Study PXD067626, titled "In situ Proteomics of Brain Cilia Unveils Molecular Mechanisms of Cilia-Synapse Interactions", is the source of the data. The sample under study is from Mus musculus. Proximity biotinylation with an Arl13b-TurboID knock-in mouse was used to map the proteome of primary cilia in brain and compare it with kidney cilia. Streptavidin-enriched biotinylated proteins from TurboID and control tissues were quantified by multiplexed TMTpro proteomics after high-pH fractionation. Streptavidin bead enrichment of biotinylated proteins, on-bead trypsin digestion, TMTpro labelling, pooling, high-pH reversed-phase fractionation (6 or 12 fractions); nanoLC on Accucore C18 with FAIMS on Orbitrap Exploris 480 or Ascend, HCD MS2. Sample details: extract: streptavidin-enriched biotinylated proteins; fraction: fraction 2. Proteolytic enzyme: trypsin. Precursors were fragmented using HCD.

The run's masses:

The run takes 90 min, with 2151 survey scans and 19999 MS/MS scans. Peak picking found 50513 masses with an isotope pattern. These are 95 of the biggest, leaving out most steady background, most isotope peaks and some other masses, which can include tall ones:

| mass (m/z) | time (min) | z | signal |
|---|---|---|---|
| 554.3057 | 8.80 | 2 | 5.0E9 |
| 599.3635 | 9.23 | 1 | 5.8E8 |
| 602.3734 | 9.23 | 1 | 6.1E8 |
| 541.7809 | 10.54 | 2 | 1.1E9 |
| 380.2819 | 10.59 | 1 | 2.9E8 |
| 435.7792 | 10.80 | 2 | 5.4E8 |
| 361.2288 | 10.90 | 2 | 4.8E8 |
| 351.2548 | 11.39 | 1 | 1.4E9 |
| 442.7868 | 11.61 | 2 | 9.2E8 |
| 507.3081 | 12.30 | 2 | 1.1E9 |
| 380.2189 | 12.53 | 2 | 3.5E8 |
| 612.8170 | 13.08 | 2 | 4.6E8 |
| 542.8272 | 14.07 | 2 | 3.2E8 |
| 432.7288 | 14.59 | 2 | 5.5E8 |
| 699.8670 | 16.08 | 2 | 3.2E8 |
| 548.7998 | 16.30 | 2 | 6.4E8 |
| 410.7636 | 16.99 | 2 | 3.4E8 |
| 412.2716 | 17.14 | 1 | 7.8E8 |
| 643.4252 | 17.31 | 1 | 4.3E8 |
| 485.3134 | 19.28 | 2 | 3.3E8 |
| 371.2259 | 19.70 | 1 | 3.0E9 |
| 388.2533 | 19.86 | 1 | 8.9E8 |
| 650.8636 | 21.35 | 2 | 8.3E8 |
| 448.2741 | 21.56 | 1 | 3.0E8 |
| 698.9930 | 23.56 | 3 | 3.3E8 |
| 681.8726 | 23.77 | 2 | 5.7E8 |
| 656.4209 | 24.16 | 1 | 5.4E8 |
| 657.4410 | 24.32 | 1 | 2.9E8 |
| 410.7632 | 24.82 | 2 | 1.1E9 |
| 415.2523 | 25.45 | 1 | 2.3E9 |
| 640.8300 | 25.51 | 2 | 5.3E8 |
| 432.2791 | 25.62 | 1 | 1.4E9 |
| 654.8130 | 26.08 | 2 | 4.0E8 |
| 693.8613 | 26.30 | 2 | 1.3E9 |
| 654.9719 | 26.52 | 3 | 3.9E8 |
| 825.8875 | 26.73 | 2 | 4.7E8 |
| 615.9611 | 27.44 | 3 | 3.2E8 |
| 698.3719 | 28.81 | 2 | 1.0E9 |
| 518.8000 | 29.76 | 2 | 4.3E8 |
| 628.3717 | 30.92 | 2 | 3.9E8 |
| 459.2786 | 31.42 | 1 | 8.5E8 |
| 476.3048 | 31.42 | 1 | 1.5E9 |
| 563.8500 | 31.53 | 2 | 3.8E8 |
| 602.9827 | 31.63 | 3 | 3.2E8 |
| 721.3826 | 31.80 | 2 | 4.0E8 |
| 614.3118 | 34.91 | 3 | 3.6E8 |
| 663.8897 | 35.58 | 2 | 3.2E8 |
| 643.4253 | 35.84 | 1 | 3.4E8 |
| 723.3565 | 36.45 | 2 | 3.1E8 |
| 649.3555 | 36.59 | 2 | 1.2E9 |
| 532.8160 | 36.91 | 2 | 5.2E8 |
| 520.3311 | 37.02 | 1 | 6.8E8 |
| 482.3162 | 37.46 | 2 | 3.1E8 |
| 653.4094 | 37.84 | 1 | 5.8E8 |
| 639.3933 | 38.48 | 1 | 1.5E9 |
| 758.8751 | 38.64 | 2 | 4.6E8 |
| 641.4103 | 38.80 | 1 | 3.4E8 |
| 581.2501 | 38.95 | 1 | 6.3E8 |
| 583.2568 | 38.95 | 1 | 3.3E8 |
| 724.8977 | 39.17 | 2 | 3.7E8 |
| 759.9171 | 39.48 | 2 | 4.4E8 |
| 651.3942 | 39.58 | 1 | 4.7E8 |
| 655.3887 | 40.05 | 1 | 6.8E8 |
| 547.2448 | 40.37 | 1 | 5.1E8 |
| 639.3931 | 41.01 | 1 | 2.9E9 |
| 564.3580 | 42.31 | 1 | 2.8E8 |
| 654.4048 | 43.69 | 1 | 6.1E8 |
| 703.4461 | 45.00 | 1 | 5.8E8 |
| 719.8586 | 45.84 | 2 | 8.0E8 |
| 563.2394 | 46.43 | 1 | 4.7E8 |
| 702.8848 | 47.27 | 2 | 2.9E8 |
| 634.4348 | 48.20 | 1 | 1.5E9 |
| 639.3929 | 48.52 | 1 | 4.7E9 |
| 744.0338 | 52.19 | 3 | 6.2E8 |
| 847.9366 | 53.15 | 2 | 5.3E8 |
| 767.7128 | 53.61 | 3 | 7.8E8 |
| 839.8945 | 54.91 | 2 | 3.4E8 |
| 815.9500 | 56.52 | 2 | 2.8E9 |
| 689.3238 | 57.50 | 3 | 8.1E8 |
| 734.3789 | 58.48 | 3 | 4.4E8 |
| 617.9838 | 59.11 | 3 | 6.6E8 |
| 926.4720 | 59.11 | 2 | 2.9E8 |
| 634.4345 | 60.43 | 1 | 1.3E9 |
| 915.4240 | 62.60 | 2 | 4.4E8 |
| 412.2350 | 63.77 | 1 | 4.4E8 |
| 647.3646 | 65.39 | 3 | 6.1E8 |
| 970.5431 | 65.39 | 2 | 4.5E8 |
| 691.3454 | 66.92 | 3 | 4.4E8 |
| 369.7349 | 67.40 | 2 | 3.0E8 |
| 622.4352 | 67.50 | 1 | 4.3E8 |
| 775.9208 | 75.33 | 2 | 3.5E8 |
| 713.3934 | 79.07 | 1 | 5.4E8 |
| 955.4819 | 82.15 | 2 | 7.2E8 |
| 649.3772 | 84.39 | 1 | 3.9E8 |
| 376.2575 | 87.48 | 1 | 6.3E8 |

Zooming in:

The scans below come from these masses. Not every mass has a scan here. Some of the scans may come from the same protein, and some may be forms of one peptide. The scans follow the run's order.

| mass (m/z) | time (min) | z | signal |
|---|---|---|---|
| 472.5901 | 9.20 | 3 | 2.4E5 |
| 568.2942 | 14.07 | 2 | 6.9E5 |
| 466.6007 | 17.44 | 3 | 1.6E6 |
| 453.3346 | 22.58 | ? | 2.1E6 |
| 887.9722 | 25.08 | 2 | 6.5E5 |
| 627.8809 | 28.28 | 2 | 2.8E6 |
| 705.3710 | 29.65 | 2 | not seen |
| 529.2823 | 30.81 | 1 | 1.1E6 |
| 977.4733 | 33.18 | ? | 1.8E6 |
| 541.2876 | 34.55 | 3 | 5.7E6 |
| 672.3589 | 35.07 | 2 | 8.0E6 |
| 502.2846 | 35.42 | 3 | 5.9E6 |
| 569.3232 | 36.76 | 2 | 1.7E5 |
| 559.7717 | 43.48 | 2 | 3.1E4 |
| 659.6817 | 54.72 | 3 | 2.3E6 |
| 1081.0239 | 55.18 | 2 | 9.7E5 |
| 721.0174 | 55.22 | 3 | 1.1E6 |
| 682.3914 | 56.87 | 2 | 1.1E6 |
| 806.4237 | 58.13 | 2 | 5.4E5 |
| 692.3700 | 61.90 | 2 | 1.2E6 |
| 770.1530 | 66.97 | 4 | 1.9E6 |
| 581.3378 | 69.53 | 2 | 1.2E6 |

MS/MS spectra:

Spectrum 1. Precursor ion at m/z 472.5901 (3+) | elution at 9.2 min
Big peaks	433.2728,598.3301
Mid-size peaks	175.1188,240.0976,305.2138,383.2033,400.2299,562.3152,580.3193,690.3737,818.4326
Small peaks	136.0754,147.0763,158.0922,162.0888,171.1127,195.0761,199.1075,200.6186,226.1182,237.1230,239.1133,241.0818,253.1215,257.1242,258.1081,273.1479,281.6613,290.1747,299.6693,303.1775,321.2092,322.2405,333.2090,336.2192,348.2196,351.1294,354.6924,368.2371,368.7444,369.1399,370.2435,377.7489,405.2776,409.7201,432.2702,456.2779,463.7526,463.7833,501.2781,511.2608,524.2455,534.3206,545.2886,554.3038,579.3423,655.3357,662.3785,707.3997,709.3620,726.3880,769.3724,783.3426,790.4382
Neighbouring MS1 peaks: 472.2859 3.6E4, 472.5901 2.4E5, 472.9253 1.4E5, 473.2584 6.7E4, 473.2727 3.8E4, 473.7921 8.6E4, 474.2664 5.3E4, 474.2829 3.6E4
Peaks accounted for: y6+ = 598.3301, b1+ = 433.2728, y4+ = 400.2299, b2+ = 562.3152, b3+ = 690.3737, y6-H2O+ = 580.3193, int EQ-H2O = 240.0976, b4+ = 818.4326, cleaved tag = 305.2138, y1+ = 175.1188, y4-NH3+ = 383.2033, y7+ = 726.3880, y7-NH3+ = 709.3620, y5+ = 501.2781, int PT-CO = 171.1127, int PT = 199.1075, y4++ = 200.6186, int EQ = 258.1081, a2+ = 534.3206, a1+ = 405.2776, a3+ = 662.3785, y6++ = 299.6693, b2-NH3+ = 545.2886, y3+ = 303.1775, y7-H2O++ = 354.6924, y1-NH3+ = 158.0922, a4+ = 790.4382, int QQ = 257.1242, int QP = 226.1182
What it could be:
1) (tmtpro)-QEQQPTPGAR | 0.99
Source protein: Inactive dipeptidyl peptidase 10 (Dpp10, Q6NXK7)

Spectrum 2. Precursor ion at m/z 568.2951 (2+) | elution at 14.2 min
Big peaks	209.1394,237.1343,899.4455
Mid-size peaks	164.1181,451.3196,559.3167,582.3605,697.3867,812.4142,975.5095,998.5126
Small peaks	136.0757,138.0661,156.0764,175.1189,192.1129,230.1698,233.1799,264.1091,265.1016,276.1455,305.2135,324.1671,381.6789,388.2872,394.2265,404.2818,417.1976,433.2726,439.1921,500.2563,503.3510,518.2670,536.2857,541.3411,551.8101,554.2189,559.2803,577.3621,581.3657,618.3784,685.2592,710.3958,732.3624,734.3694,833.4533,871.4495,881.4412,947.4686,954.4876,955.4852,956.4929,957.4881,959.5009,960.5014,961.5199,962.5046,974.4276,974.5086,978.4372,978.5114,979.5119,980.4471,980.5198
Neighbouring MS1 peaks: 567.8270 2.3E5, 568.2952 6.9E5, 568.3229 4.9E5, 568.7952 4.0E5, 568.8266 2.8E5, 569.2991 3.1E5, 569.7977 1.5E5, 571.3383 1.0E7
Peaks accounted for: y5+ = 899.4455, a2+ = 209.1394, b2+ = 237.1343, y1+ = 451.3196, y6+ = 998.5126, y2+ = 582.3605, y4+ = 812.4142, y3+ = 697.3867, y5-H2O+ = 881.4412, b5+ = 554.2189, cleaved tag = 305.2135, p-H2O++ = 559.2803, b3+ = 324.1671, b4+ = 439.1921, b6+ = 685.2592
What it could be:
1) HVSDDMK(tmtpro) | 0.90
Source protein: Adenylyl cyclase-associated protein 1 (Cap1, P40124)

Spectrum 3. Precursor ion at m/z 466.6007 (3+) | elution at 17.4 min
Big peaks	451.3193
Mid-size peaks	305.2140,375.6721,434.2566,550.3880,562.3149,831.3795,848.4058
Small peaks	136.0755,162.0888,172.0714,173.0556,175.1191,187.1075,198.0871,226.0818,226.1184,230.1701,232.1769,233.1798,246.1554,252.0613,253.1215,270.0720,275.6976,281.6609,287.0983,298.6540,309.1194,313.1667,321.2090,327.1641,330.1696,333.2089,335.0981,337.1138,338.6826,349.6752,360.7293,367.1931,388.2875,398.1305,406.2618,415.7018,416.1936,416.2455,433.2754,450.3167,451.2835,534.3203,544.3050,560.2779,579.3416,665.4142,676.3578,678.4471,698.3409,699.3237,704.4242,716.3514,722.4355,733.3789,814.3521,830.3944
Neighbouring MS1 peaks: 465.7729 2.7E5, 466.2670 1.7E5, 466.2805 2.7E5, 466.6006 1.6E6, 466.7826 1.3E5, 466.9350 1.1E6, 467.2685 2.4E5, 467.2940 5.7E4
Peaks accounted for: y1+ = 451.3193, b5+ = 848.4058, b1+ = 434.2566, y2+ = 550.3880, b2+ = 562.3149, b5-NH3+ = 831.3795, cleaved tag = 305.2140, y3+ = 665.4142, y4+ = 722.4355, b3+ = 676.3578, b2-H2O+ = 544.3050, b4+ = 733.3789, y2++ = 275.6976, int NG = 172.0714, y3++ = 333.2089, a1+ = 406.2618, int NGD = 287.0983, a2+ = 534.3203, b4-NH3+ = 716.3514, b5-H2O+ = 830.3944, y4-H2O+ = 704.4242, int GD = 173.0556
What it could be:
1) (tmtpro)-EQNGDVK(tmtpro) | 0.99
Source protein: 26S proteasome non-ATPase regulatory subunit 12 (Psmd12, Q9D8W5)

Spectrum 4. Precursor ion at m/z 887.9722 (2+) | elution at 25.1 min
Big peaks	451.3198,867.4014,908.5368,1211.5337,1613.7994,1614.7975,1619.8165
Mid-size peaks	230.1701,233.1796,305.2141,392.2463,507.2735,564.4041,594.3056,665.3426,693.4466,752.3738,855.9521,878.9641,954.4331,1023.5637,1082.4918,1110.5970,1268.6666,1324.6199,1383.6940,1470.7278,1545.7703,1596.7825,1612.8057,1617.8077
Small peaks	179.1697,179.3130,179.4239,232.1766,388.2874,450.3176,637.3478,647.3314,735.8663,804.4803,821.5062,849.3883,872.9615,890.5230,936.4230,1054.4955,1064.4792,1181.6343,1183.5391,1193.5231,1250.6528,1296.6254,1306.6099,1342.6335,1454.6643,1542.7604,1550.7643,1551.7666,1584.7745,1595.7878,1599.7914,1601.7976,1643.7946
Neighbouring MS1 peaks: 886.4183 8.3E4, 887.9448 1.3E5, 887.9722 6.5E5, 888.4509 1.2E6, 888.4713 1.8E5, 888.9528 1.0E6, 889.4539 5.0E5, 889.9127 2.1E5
Peaks accounted for: y1+ = 451.3198, b6+ = 867.4014, b9+ = 1211.5337, y5+ = 908.5368, b10+ = 1324.6199, b2+ = 507.2735, p-H2O++ = 878.9641, y9+ = 1268.6666, y2+ = 564.4041, b8+ = 1082.4918, y3+ = 693.4466, b4+ = 665.3426, y7+ = 1110.5970, cleaved tag = 305.2141, b5+ = 752.3738, b3+ = 594.3056, b1+ = 392.2463, y10+ = 1383.6940, b7+ = 954.4331, y6+ = 1023.5637, y4+ = 821.5062, a9+ = 1183.5391, y8+ = 1181.6343, a10+ = 1296.6254, b8-H2O+ = 1064.4792, b9-H2O+ = 1193.5231, a4+ = 637.3478, a8+ = 1054.4955, b10-H2O+ = 1306.6099, y4-NH3+ = 804.4803, b6-H2O+ = 849.3883, y5-H2O+ = 890.5230, b7-H2O+ = 936.4230, y9-H2O+ = 1250.6528, b4-H2O+ = 647.3314
What it could be:
1) (tmtpro)-SDSASDSQEIK(tmtpro) | 0.99
Source protein: Glycylpeptide N-tetradecanoyltransferase 2 (Nmt2, O70311)

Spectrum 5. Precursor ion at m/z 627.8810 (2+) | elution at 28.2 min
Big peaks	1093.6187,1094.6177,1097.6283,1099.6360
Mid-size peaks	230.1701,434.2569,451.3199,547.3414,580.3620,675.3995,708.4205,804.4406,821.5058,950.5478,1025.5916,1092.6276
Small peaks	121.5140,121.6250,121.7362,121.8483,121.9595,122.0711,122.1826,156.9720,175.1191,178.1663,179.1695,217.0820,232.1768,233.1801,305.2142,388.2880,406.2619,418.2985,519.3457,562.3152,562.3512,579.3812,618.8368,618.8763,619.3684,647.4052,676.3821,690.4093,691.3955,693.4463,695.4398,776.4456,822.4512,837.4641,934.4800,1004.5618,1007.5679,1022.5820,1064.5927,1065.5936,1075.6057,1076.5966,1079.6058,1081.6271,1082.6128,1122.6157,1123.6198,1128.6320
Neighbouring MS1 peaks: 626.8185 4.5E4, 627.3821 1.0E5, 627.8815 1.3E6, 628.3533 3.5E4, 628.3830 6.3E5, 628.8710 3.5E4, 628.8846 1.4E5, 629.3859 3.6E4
Peaks accounted for: no assignments
What it could be: unknown

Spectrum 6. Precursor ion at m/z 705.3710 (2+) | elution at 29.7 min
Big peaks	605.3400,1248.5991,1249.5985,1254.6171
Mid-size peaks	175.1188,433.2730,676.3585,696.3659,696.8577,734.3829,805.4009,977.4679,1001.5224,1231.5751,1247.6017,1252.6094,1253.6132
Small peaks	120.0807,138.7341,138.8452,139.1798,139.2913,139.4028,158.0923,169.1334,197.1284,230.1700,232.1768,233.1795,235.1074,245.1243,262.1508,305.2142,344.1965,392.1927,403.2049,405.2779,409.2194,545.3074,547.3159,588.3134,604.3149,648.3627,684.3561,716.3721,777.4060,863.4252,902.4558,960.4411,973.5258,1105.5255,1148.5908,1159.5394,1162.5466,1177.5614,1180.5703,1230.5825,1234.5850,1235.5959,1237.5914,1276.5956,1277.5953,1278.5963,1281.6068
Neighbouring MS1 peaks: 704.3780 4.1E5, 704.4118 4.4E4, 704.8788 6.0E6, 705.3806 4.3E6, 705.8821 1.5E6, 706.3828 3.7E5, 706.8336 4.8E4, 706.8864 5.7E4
Peaks accounted for: y5+ = 605.3400, b4+ = 805.4009, p-NH3++ = 696.8577, y1+ = 175.1188, y6+ = 734.3829, b3+ = 676.3585, b6+ = 1001.5224, y8+ = 977.4679, p-H2O++ = 696.3659, b1+ = 433.2730, y3-NH3+ = 392.1927, immonium F = 120.0807, y5-NH3+ = 588.3134, b7+ = 1148.5908, b2+ = 547.3159, y2+ = 262.1508, a4+ = 777.4060, y2-NH3+ = 245.1243, y7+ = 863.4252, y1-NH3+ = 158.0923, y8-NH3+ = 960.4411, y3+ = 409.2194, cleaved tag = 305.2142, a3+ = 648.3627, a6+ = 973.5258, int PVF = 344.1965, a1+ = 405.2779, y6-H2O+ = 716.3721, b5+ = 902.4558
What it could be:
1) (tmtpro)-QNEEPVFSR | 0.99
Source protein: Inactive dipeptidyl peptidase 10 (Dpp10, Q6NXK7)

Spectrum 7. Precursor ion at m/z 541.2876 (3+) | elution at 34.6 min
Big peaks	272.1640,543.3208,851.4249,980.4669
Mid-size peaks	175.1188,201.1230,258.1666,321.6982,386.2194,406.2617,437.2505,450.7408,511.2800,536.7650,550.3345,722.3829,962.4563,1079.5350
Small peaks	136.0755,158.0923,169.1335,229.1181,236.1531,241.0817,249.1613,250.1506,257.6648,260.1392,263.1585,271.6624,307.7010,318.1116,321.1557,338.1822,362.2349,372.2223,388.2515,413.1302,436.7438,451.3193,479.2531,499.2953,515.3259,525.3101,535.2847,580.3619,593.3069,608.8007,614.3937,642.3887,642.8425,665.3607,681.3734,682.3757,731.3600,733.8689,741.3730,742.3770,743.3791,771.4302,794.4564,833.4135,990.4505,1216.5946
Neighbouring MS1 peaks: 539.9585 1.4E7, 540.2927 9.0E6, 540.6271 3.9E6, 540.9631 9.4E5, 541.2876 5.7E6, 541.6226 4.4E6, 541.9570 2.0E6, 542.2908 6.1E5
Peaks accounted for: y8+ = 980.4669, b2+ = 543.3208, b2++ = 272.1640, y7+ = 851.4249, y6+ = 722.3829, b4++ = 386.2194, b1+ = 406.2617, y4+ = 550.3345, b7++ = 536.7650, b3++ = 321.6982, y9+ = 1079.5350, y8-H2O+ = 962.4563, b5++ = 450.7408, y1+ = 175.1188, y3+ = 437.2505, int VE-CO = 201.1230, int VE = 229.1181, y2+ = 338.1822, a2+ = 515.3259, y5+ = 665.3607, b3+ = 642.3887, b2-H2O+ = 525.3101, y7-H2O+ = 833.4135, p-H2O+++ = 535.2847, y2-NH3+ = 321.1557, b8++ = 593.3069, y10++ = 608.8007, immonium Y = 136.0755, b2-H2O++ = 263.1585, b6++ = 479.2531, y10+ = 1216.5946, y1-NH3+ = 158.0923, a3+ = 614.3937, b9++ = 642.8425, b4+ = 771.4302
What it could be:
1) (tmtpro)-THVEEGDIVYR | 0.99
Source protein: Volume-regulated anion channel subunit LRRC8A (Lrrc8a, Q80WG5)

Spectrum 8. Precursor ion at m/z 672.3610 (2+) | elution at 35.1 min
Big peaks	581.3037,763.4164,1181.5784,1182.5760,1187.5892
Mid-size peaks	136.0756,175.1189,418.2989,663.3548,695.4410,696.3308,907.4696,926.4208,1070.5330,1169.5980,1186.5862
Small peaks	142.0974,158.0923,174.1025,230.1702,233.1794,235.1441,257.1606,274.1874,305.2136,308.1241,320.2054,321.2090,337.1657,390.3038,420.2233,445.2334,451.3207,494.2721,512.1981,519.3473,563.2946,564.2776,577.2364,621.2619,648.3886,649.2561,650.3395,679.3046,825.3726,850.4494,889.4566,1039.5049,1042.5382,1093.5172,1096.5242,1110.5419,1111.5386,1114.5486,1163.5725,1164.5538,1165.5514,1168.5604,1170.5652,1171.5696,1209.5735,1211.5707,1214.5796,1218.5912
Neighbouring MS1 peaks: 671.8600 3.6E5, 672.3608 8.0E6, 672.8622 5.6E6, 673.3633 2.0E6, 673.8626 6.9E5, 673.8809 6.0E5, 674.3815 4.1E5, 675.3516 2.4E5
Peaks accounted for: y5+ = 581.3037, b4+ = 763.4164, y1+ = 175.1189, b6+ = 907.4696, b7+ = 1070.5330, immonium Y = 136.0756, y8+ = 926.4208, b1+ = 418.2989, y6+ = 696.3308, p-H2O++ = 663.3548, b8+ = 1169.5980, y2-NH3+ = 257.1606, b3+ = 648.3886, a7+ = 1042.5382, y1-NH3+ = 158.0923, a1+ = 390.3038, b2+ = 519.3473, cleaved tag = 305.2136, y7+ = 825.3726, b5+ = 850.4494, int SGY = 308.1241, y4+ = 494.2721, y2+ = 274.1874, b6-H2O+ = 889.4566, y3-NH3+ = 420.2233, y5-H2O+ = 563.2946, y6-NH3+ = 679.3046, y5-NH3+ = 564.2776
What it could be:
1) (tmtpro)-LTEDSGYVR | 0.99
Source protein: A-kinase anchor protein 5 (Akap5, D3YVF0)

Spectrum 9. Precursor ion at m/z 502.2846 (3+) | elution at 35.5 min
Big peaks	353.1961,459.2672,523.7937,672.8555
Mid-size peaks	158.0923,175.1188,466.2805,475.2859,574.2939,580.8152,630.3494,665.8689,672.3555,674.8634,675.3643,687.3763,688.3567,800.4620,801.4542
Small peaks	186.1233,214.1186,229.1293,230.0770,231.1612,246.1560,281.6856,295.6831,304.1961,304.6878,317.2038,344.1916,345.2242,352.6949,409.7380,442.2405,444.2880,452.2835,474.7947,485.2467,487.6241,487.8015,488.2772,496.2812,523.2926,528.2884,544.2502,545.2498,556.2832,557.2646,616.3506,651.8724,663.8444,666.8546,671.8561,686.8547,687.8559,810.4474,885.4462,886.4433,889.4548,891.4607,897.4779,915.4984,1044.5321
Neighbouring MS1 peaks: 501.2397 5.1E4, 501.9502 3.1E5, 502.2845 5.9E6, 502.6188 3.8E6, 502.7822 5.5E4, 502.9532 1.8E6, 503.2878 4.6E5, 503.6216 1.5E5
Peaks accounted for: y4+ = 574.2939, y6+ = 800.4620, y1+ = 175.1188, b9++ = 665.8689, y5+ = 687.3763, b2-H2O+ = 475.2859, y1-NH3+ = 158.0923, p-H2O+++ = 496.2812, y7+ = 915.4984, y4-H2O+ = 556.2832, y4-NH3+ = 557.2646, y7-H2O+ = 897.4779, y5++ = 344.1916
What it could be:
1) (tmtpro)-STPDLLRDQR | 0.80
2) another sequence or form | 0.20
Source protein: Cingulin (Cgn, P59242), if the peptide is right

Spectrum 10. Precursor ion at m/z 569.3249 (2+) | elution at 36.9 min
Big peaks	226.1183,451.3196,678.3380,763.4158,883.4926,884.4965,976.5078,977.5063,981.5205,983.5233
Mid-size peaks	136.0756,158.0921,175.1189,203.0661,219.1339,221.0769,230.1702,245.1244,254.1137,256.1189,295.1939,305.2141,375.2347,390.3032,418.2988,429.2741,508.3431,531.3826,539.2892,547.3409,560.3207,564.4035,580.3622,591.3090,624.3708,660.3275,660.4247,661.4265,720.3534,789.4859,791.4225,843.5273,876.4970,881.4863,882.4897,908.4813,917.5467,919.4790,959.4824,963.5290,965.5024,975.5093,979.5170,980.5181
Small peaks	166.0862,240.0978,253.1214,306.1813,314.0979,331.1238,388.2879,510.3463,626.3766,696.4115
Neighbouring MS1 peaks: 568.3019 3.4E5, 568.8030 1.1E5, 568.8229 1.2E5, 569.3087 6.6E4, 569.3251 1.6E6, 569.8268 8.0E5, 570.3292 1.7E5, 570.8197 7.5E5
Peaks accounted for: b4+ = 763.4158, b1+ = 418.2988, y1+ = 175.1189, y5+ = 591.3090, p-H2O++ = 560.3207, b5+ = 876.4970, y3+ = 375.2347, a1+ = 390.3032, y6+ = 720.3534, y2-NH3+ = 245.1244, b6+ = 963.5290, b2+ = 547.3409, y1-NH3+ = 158.0921, cleaved tag = 305.2141
What it could be:
1) (tmtpro)-LESELSR | 0.95
Source protein: Girdin (Ccdc88a, Q5SNZ0)

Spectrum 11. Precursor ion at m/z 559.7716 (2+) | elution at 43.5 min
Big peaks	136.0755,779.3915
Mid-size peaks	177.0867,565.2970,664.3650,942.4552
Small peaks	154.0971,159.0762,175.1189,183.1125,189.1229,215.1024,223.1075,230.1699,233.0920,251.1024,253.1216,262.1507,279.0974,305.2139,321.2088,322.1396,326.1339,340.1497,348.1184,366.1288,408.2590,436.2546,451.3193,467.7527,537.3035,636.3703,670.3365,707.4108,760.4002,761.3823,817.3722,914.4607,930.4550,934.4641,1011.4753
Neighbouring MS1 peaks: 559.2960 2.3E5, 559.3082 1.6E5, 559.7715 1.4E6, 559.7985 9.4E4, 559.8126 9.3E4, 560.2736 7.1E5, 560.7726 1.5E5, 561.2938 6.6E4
Peaks accounted for: b4+ = 779.3915, immonium Y = 136.0755, b2+ = 565.2970, y2+ = 177.0867, b5+ = 942.4552, b3+ = 664.3650, int YS = 251.1024, b1+ = 436.2546, a5+ = 914.4607, y2-H2O+ = 159.0762, int VD = 215.1024, int YS-CO = 223.1075, a3+ = 636.3703, y3-H2O+ = 322.1396, b4-H2O+ = 761.3823, int DYS-H2O = 348.1184, a2+ = 537.3035, int YS-H2O = 233.0920, a1+ = 408.2590, cleaved tag = 305.2139, y3+ = 340.1497, int DY = 279.0974, b6-H2O+ = 1011.4753, int DYS = 366.1288
What it could be:
1) (tmtpro)-MEVDYSA | 0.95
Source protein: 26S proteasome non-ATPase regulatory subunit 12 (Psmd12, Q9D8W5)

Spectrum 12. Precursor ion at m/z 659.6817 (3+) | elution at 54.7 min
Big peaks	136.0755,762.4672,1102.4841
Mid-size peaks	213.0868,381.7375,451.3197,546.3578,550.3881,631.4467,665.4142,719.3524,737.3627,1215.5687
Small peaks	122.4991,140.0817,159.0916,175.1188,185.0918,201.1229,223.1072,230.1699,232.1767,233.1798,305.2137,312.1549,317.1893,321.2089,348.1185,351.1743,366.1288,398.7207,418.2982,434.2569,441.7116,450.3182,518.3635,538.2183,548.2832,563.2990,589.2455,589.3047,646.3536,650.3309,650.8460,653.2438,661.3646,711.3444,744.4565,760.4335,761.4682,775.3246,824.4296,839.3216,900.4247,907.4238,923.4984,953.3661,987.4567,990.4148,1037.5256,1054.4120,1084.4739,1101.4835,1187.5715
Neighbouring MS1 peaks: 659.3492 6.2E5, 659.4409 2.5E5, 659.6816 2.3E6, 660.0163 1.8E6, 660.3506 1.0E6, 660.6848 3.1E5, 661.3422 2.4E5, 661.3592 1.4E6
Peaks accounted for: b7+ = 1102.4841, y4+ = 762.4672, immonium Y = 136.0755, y1+ = 451.3197, b4+ = 737.3627, y2+ = 550.3881, y4++ = 381.7375, int PD = 213.0868, b4-H2O+ = 719.3524, b8+ = 1215.5687, y3+ = 665.4142, b3+ = 650.3309, int PD-CO = 185.0918, b5+ = 900.4247, b1+ = 434.2569, b2+ = 563.2990, b6+ = 987.4567, a8+ = 1187.5715, int PDV = 312.1549, cleaved tag = 305.2137, b7-H2O+ = 1084.4739, int YSD-H2O = 348.1185, int YSD = 366.1288, y4-H2O+ = 744.4565
What it could be:
1) (tmtpro)-EESSYSDIPDVK(tmtpro) | 0.99
Source protein: Volume-regulated anion channel subunit LRRC8A (Lrrc8a, Q80WG5)

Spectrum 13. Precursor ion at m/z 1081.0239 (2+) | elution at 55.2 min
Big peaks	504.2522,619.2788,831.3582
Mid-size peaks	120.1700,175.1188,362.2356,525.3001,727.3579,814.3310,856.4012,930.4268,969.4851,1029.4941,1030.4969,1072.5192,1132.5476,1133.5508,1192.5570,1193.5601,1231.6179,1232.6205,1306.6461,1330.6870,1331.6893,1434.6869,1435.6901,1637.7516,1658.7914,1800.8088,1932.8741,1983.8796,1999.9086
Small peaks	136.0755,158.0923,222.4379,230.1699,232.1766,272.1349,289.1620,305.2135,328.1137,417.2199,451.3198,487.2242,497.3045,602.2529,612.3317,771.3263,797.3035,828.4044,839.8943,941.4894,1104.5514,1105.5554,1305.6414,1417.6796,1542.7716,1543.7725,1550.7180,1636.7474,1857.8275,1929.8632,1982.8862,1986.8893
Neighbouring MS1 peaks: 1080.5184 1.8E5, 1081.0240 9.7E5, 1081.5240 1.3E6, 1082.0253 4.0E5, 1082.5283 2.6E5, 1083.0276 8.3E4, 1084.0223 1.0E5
Peaks accounted for: y4+ = 504.2522, y7+ = 831.3582, y5+ = 619.2788, b8+ isotope = 1232.6205, b4+ = 727.3579, b5+ = 856.4012, b6+ = 969.4851, b7+ isotope = 1133.5508, b7+ = 1132.5476, b8+ = 1231.6179, y8+ = 930.4268, b9+ = 1330.6870, y10+ = 1192.5570, y12+ = 1434.6869, y1+ = 175.1188, b1+ = 362.2356, y9+ isotope = 1030.4969, y7-NH3+ = 814.3310, y9+ = 1029.4941, b2+ = 525.3001, y11+ = 1305.6414, y2-NH3+ = 272.1349, b3+ = 612.3317, immonium Y = 136.0755, a6+ = 941.4894, a2+ = 497.3045, a5+ = 828.4044, y4-NH3+ = 487.2242, a7+ isotope = 1105.5554, y14+ = 1636.7474, cleaved tag = 305.2135, y2+ = 289.1620, a7+ = 1104.5514, y3+ = 417.2199, y5-NH3+ = 602.2529, y1-NH3+ = 158.0923, int PDD = 328.1137, b11+ = 1542.7716
What it could be:
1) (tmtpro)-GYSDEIYVVPDDSQNR | 0.99
Source protein: Rho GTPase-activating protein 5 (Arhgap5, P97393)

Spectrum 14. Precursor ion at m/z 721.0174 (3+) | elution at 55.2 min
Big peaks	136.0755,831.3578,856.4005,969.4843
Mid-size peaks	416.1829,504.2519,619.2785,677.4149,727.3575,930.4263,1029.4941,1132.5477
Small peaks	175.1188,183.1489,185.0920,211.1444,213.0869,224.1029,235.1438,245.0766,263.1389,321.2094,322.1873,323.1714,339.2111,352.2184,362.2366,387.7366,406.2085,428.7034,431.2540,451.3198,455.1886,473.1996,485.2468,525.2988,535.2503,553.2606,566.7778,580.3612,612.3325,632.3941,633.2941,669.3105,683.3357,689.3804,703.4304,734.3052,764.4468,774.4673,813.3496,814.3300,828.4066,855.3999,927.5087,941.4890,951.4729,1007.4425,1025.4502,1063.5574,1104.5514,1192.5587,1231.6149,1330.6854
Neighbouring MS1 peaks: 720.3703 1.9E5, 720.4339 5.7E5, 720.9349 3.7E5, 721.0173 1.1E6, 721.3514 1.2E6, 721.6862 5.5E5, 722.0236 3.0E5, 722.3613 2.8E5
Same neutral mass as scan 13, in a different charge state and at about the same time. Shared peaks include scan 13's b9+, y1+, y4+, y5+, y7+, y8+, y9+ and y10+.
Peaks accounted for: y7+ = 831.3578, b5+ = 856.4005, immonium Y = 136.0755, b6+ = 969.4843, y8+ = 930.4263, b7+ = 1132.5477, y5+ = 619.2785, y4+ = 504.2519, b4+ = 727.3575, y9+ = 1029.4941, y7++ = 416.1829, y6+ = 734.3052, int YV = 263.1389, y10+ = 1192.5587, int YV-CO = 235.1438, b8+ = 1231.6149, y1+ = 175.1188, b3+ = 612.3325, a5+ = 828.4066, b2+ = 525.2988, a6+ = 941.4890, y7-NH3+ = 814.3300, int DE = 245.0766, b6-H2O+ = 951.4729, int PD = 213.0869, int PD-CO = 185.0920, b1+ = 362.2366, b9+ = 1330.6854, a7+ = 1104.5514, y7-H2O+ = 813.3496
What it could be:
1) (tmtpro)-GYSDEIYVVPDDSQNR | 0.99
Source protein: Rho GTPase-activating protein 5 (Arhgap5, P97393)

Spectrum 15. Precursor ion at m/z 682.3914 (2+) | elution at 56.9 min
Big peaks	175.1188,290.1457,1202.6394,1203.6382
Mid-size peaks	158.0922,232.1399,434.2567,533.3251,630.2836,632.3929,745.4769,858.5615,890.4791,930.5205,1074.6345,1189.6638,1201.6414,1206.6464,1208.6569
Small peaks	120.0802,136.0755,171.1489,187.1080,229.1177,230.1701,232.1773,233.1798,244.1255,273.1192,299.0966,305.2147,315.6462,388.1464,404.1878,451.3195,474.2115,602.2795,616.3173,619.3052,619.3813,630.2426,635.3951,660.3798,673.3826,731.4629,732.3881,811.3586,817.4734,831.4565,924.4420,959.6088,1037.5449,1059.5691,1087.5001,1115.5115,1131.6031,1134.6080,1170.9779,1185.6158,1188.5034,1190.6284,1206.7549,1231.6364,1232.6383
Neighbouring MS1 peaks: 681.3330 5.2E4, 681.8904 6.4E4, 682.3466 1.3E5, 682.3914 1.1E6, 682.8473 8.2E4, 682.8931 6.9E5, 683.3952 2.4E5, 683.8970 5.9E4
Peaks accounted for: y2+ = 290.1457, y1+ = 175.1188, b7+ = 1074.6345, b3+ = 632.3929, b4+ = 745.4769, b8+ = 1189.6638, b2+ = 533.3251, b1+ = 434.2567, y8+ = 930.5205, b5+ = 858.5615, y1-NH3+ = 158.0922, y7+ = 831.4565, p-H2O++ = 673.3826, y2-NH3+ = 273.1192, b6+ = 959.6088, cleaved tag = 305.2147, y3-NH3+ = 388.1464, y6+ = 732.3881, y5+ = 619.3052, y5-NH3+ = 602.2795
What it could be:
1) (tmtpro)-EVVLLTDDR | 0.99
Source protein: Telomerase-binding protein EST1A (Smg6, P61406)

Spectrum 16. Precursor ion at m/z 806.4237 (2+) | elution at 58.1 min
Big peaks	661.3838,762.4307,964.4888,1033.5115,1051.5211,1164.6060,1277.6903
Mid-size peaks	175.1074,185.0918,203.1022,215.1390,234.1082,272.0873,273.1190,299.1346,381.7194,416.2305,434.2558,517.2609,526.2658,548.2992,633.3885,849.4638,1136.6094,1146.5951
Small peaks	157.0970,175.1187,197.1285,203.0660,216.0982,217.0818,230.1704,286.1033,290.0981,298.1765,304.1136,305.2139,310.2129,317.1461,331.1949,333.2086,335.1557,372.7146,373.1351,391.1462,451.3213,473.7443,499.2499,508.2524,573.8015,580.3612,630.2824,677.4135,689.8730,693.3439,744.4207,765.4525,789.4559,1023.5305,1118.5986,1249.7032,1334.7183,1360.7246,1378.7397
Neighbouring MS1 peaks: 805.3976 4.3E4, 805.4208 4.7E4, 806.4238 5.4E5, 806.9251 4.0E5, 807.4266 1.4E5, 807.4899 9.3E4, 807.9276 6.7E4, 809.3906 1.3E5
Peaks accounted for: b7+ = 1051.5211, b7-H2O+ = 1033.5115, b8+ = 1164.6060, b3+ = 661.3838, b4+ = 762.4307, b6+ = 964.4888, b9+ = 1277.6903, y2+ = 234.1082, b8-H2O+ = 1146.5951, b2+ = 548.2992, int SDS-H2O = 272.0873, int TT = 203.1022, b5+ = 849.4638, int TT-H2O = 185.0918, a8+ = 1136.6094, int TT-CO = 175.1074, b1+ = 434.2558, a3+ = 633.3885, int IT = 215.1390, y2-NH3+ = 217.0818, int TSD = 304.1136, y3+ = 335.1557, int SDS = 290.0981, y3-H2O+ = 317.1461, b4-H2O+ = 744.4207, y2-H2O+ = 216.0982, int SD = 203.0660, int IT-H2O = 197.1285, b10-H2O+ = 1360.7246, b10+ = 1378.7397, a7+ = 1023.5305, cleaved tag = 305.2139, int TSD-H2O = 286.1033, int TSDS = 391.1462
What it could be:
1) (tmtpro)-ENITSDSLLTTN | 0.99
Source protein: WD repeat-containing protein 44 (Wdr44, Q6NVE8)

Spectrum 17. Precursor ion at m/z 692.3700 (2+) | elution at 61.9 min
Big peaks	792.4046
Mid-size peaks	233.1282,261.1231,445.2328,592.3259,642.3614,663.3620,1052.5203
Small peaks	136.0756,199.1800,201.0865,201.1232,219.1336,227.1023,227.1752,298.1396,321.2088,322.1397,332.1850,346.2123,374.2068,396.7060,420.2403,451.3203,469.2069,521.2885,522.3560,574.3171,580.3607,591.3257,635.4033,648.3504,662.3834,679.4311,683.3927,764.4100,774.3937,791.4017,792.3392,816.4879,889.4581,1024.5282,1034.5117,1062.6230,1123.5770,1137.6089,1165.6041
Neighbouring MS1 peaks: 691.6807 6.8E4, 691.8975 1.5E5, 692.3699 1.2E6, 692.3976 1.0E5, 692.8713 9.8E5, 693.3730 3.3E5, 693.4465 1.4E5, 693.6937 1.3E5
Peaks accounted for: b5+ = 792.4046, b7+ = 1052.5203, b4+ = 663.3620, int PY-CO = 233.1282, int PY = 261.1231, b3+ = 592.3259, int PYL = 374.2068, b8+ = 1165.6041, immonium Y = 136.0756, a5+ = 764.4100, a7+ = 1024.5282, int LL-CO = 199.1800, b1+ = 420.2403, y2+ = 219.1336, int AE = 201.0865, b6+ = 889.4581, b7-H2O+ = 1034.5117, int LL = 227.1752, b5-H2O+ = 774.3937, b2+ = 521.2885, int EP = 227.1023, y2-H2O+ = 201.1232, b3-H2O+ = 574.3171, int AEP = 298.1396, a8+ = 1137.6089
What it could be:
1) (tmtpro)-DTAAEPYLLS | 0.99
Source protein: Protein diaphanous homolog 2 (Diaph2, O70566)

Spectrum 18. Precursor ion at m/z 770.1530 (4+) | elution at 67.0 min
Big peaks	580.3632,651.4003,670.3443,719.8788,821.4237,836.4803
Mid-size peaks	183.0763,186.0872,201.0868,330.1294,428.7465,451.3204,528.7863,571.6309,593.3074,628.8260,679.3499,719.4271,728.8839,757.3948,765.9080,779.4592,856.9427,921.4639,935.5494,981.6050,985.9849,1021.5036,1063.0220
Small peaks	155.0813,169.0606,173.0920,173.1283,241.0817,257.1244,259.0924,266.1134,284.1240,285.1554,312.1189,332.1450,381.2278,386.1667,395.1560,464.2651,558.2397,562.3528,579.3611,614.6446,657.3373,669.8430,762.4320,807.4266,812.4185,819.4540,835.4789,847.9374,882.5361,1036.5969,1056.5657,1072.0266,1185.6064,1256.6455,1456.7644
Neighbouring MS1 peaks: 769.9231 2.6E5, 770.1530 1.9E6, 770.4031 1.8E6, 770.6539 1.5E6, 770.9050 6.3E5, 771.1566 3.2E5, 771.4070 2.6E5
Peaks accounted for: y5+ = 836.4803, b10-H2O++ = 670.3443, b13++ = 821.4237, b11-H2O++ = 719.8788, y2+ = 580.3632, y3+ = 651.4003, b14++ = 856.9427, b10++ = 679.3499, b15++ = 921.4639, b18-H2O++ = 1063.0220, b9++ = 628.8260, y1+ = 451.3204, b12++ = 757.3948, b8++ = 593.3074, b11++ = 728.8839, b16++ = 985.9849, int GQ = 186.0872, y4+ = 779.4592, b7++ = 528.7863, int AE = 201.0868, y6+ = 935.5494, b17++ = 1021.5036, b4+ = 719.4271, int AE-H2O = 183.0763, int AEE = 330.1294, b5++ = 428.7465, int EE = 259.0924, y5-NH3+ = 819.4540, int AT-H2O = 155.0813, b6++ = 464.2651, y7+ = 1036.5969, b9+ = 1256.6455, int AT = 173.0920, y2-H2O+ = 562.3528, int GQA = 257.1244, b18++ = 1072.0266, int VGQ = 285.1554, b8+ = 1185.6064, y4-NH3+ = 762.4320, y4-H2O++ = 381.2278, b11+ = 1456.7644, int AEE-H2O = 312.1189, b14-H2O++ = 847.9374, int EE-H2O = 241.0817, b7+ = 1056.5657, b13-H2O++ = 812.4185, int GQAE = 386.1667
What it could be:
1) (tmtpro)-VTVDHAEEATVGQAEEATVGQAEK(tmtpro) | 0.99
Source protein: A-kinase anchor protein 5 (Akap5, D3YVF0)

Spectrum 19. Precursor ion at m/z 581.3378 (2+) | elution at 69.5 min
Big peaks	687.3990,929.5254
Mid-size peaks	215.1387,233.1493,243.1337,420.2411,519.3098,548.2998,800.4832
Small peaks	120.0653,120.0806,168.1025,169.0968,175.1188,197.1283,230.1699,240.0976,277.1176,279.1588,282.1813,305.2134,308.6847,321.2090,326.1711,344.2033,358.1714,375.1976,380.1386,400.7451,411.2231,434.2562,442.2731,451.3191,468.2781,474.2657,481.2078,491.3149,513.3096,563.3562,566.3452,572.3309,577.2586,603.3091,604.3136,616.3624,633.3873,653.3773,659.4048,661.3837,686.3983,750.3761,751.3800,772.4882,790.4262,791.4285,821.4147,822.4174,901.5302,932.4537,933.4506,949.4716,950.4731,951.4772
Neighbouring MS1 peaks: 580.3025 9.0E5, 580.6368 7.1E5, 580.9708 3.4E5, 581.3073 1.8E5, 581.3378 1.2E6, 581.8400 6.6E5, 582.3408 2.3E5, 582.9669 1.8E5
Peaks accounted for: b4+ = 687.3990, b6+ = 929.5254, b2+ = 519.3098, b5+ = 800.4832, b1+ = 420.2411, int LE = 243.1337, y2+ = 233.1493, y2-H2O+ = 215.1387, a6+ = 901.5302, a4+ = 659.4048, int PALE = 411.2231, a5+ = 772.4882, y1+ = 120.0653, int VP = 197.1283, a2+ = 491.3149, int PA = 169.0968, b3+ = 616.3624, cleaved tag = 305.2134, p-H2O++ = 572.3309, int PAL = 282.1813
What it could be:
1) (tmtpro)-DVPALEIT | 0.99
Source protein: Amine oxidase [flavin-containing] A (Maoa, Q64133)

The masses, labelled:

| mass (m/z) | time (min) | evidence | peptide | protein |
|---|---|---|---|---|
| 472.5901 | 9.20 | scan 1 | (tmtpro)-QEQQPTPGAR | Dpp10 |
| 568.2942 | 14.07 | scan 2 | HVSDDMK(tmtpro) | Cap1 |
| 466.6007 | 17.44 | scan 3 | (tmtpro)-EQNGDVK(tmtpro) | Psmd12 |
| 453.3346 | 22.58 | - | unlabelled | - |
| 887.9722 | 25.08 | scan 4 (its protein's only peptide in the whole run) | (tmtpro)-SDSASDSQEIK(tmtpro) | Nmt2 (rests on one peptide) |
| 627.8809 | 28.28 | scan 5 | unlabelled | - |
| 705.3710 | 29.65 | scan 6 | (tmtpro)-QNEEPVFSR | Dpp10 |
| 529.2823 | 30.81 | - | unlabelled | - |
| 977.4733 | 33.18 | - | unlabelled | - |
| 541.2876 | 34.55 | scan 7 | (tmtpro)-THVEEGDIVYR | Lrrc8a |
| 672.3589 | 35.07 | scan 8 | (tmtpro)-LTEDSGYVR | Akap5 |
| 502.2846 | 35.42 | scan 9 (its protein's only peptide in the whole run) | (tmtpro)-STPDLLRDQR (uncertain) | Cgn, if the peptide is right (rests on one peptide) |
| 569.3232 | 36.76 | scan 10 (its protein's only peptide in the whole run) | (tmtpro)-LESELSR | Ccdc88a (rests on one peptide) |
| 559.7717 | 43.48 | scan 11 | (tmtpro)-MEVDYSA | Psmd12 |
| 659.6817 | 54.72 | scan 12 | (tmtpro)-EESSYSDIPDVK(tmtpro) | Lrrc8a |
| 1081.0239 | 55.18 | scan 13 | (tmtpro)-GYSDEIYVVPDDSQNR | Arhgap5 |
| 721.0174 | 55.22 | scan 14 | (tmtpro)-GYSDEIYVVPDDSQNR | Arhgap5 |
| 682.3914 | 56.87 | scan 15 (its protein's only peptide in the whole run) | (tmtpro)-EVVLLTDDR | Smg6 (rests on one peptide) |
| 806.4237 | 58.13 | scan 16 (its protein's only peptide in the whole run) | (tmtpro)-ENITSDSLLTTN | Wdr44 (rests on one peptide) |
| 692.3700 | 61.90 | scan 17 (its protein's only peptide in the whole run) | (tmtpro)-DTAAEPYLLS | Diaph2 (rests on one peptide) |
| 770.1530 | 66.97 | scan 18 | (tmtpro)-VTVDHAEEATVGQAEEATVGQAEK(tmtpro) | Akap5 |
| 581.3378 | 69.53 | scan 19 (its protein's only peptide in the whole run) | (tmtpro)-DVPALEIT | Maoa (rests on one peptide) |

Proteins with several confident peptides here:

- Scans 1 and 6: 2 peptides of Inactive dipeptidyl peptidase 10 (Dpp10, Q6NXK7). These scans cover residues 3-12 and 372-380 of its 797 residues.
- Scans 3 and 11: 2 peptides of 26S proteasome non-ATPase regulatory subunit 12 (Psmd12, Q9D8W5). These scans cover residues 16-22 and 154-160 of its 456 residues.
- Scans 7 and 12: 2 peptides of Volume-regulated anion channel subunit LRRC8A (Lrrc8a, Q80WG5). These scans cover residues 252-262 and 358-369 of its 810 residues.
- Scans 8 and 18: 2 peptides of A-kinase anchor protein 5 (Akap5, D3YVF0). These scans cover residues 138-146 and 539-562 of its 745 residues.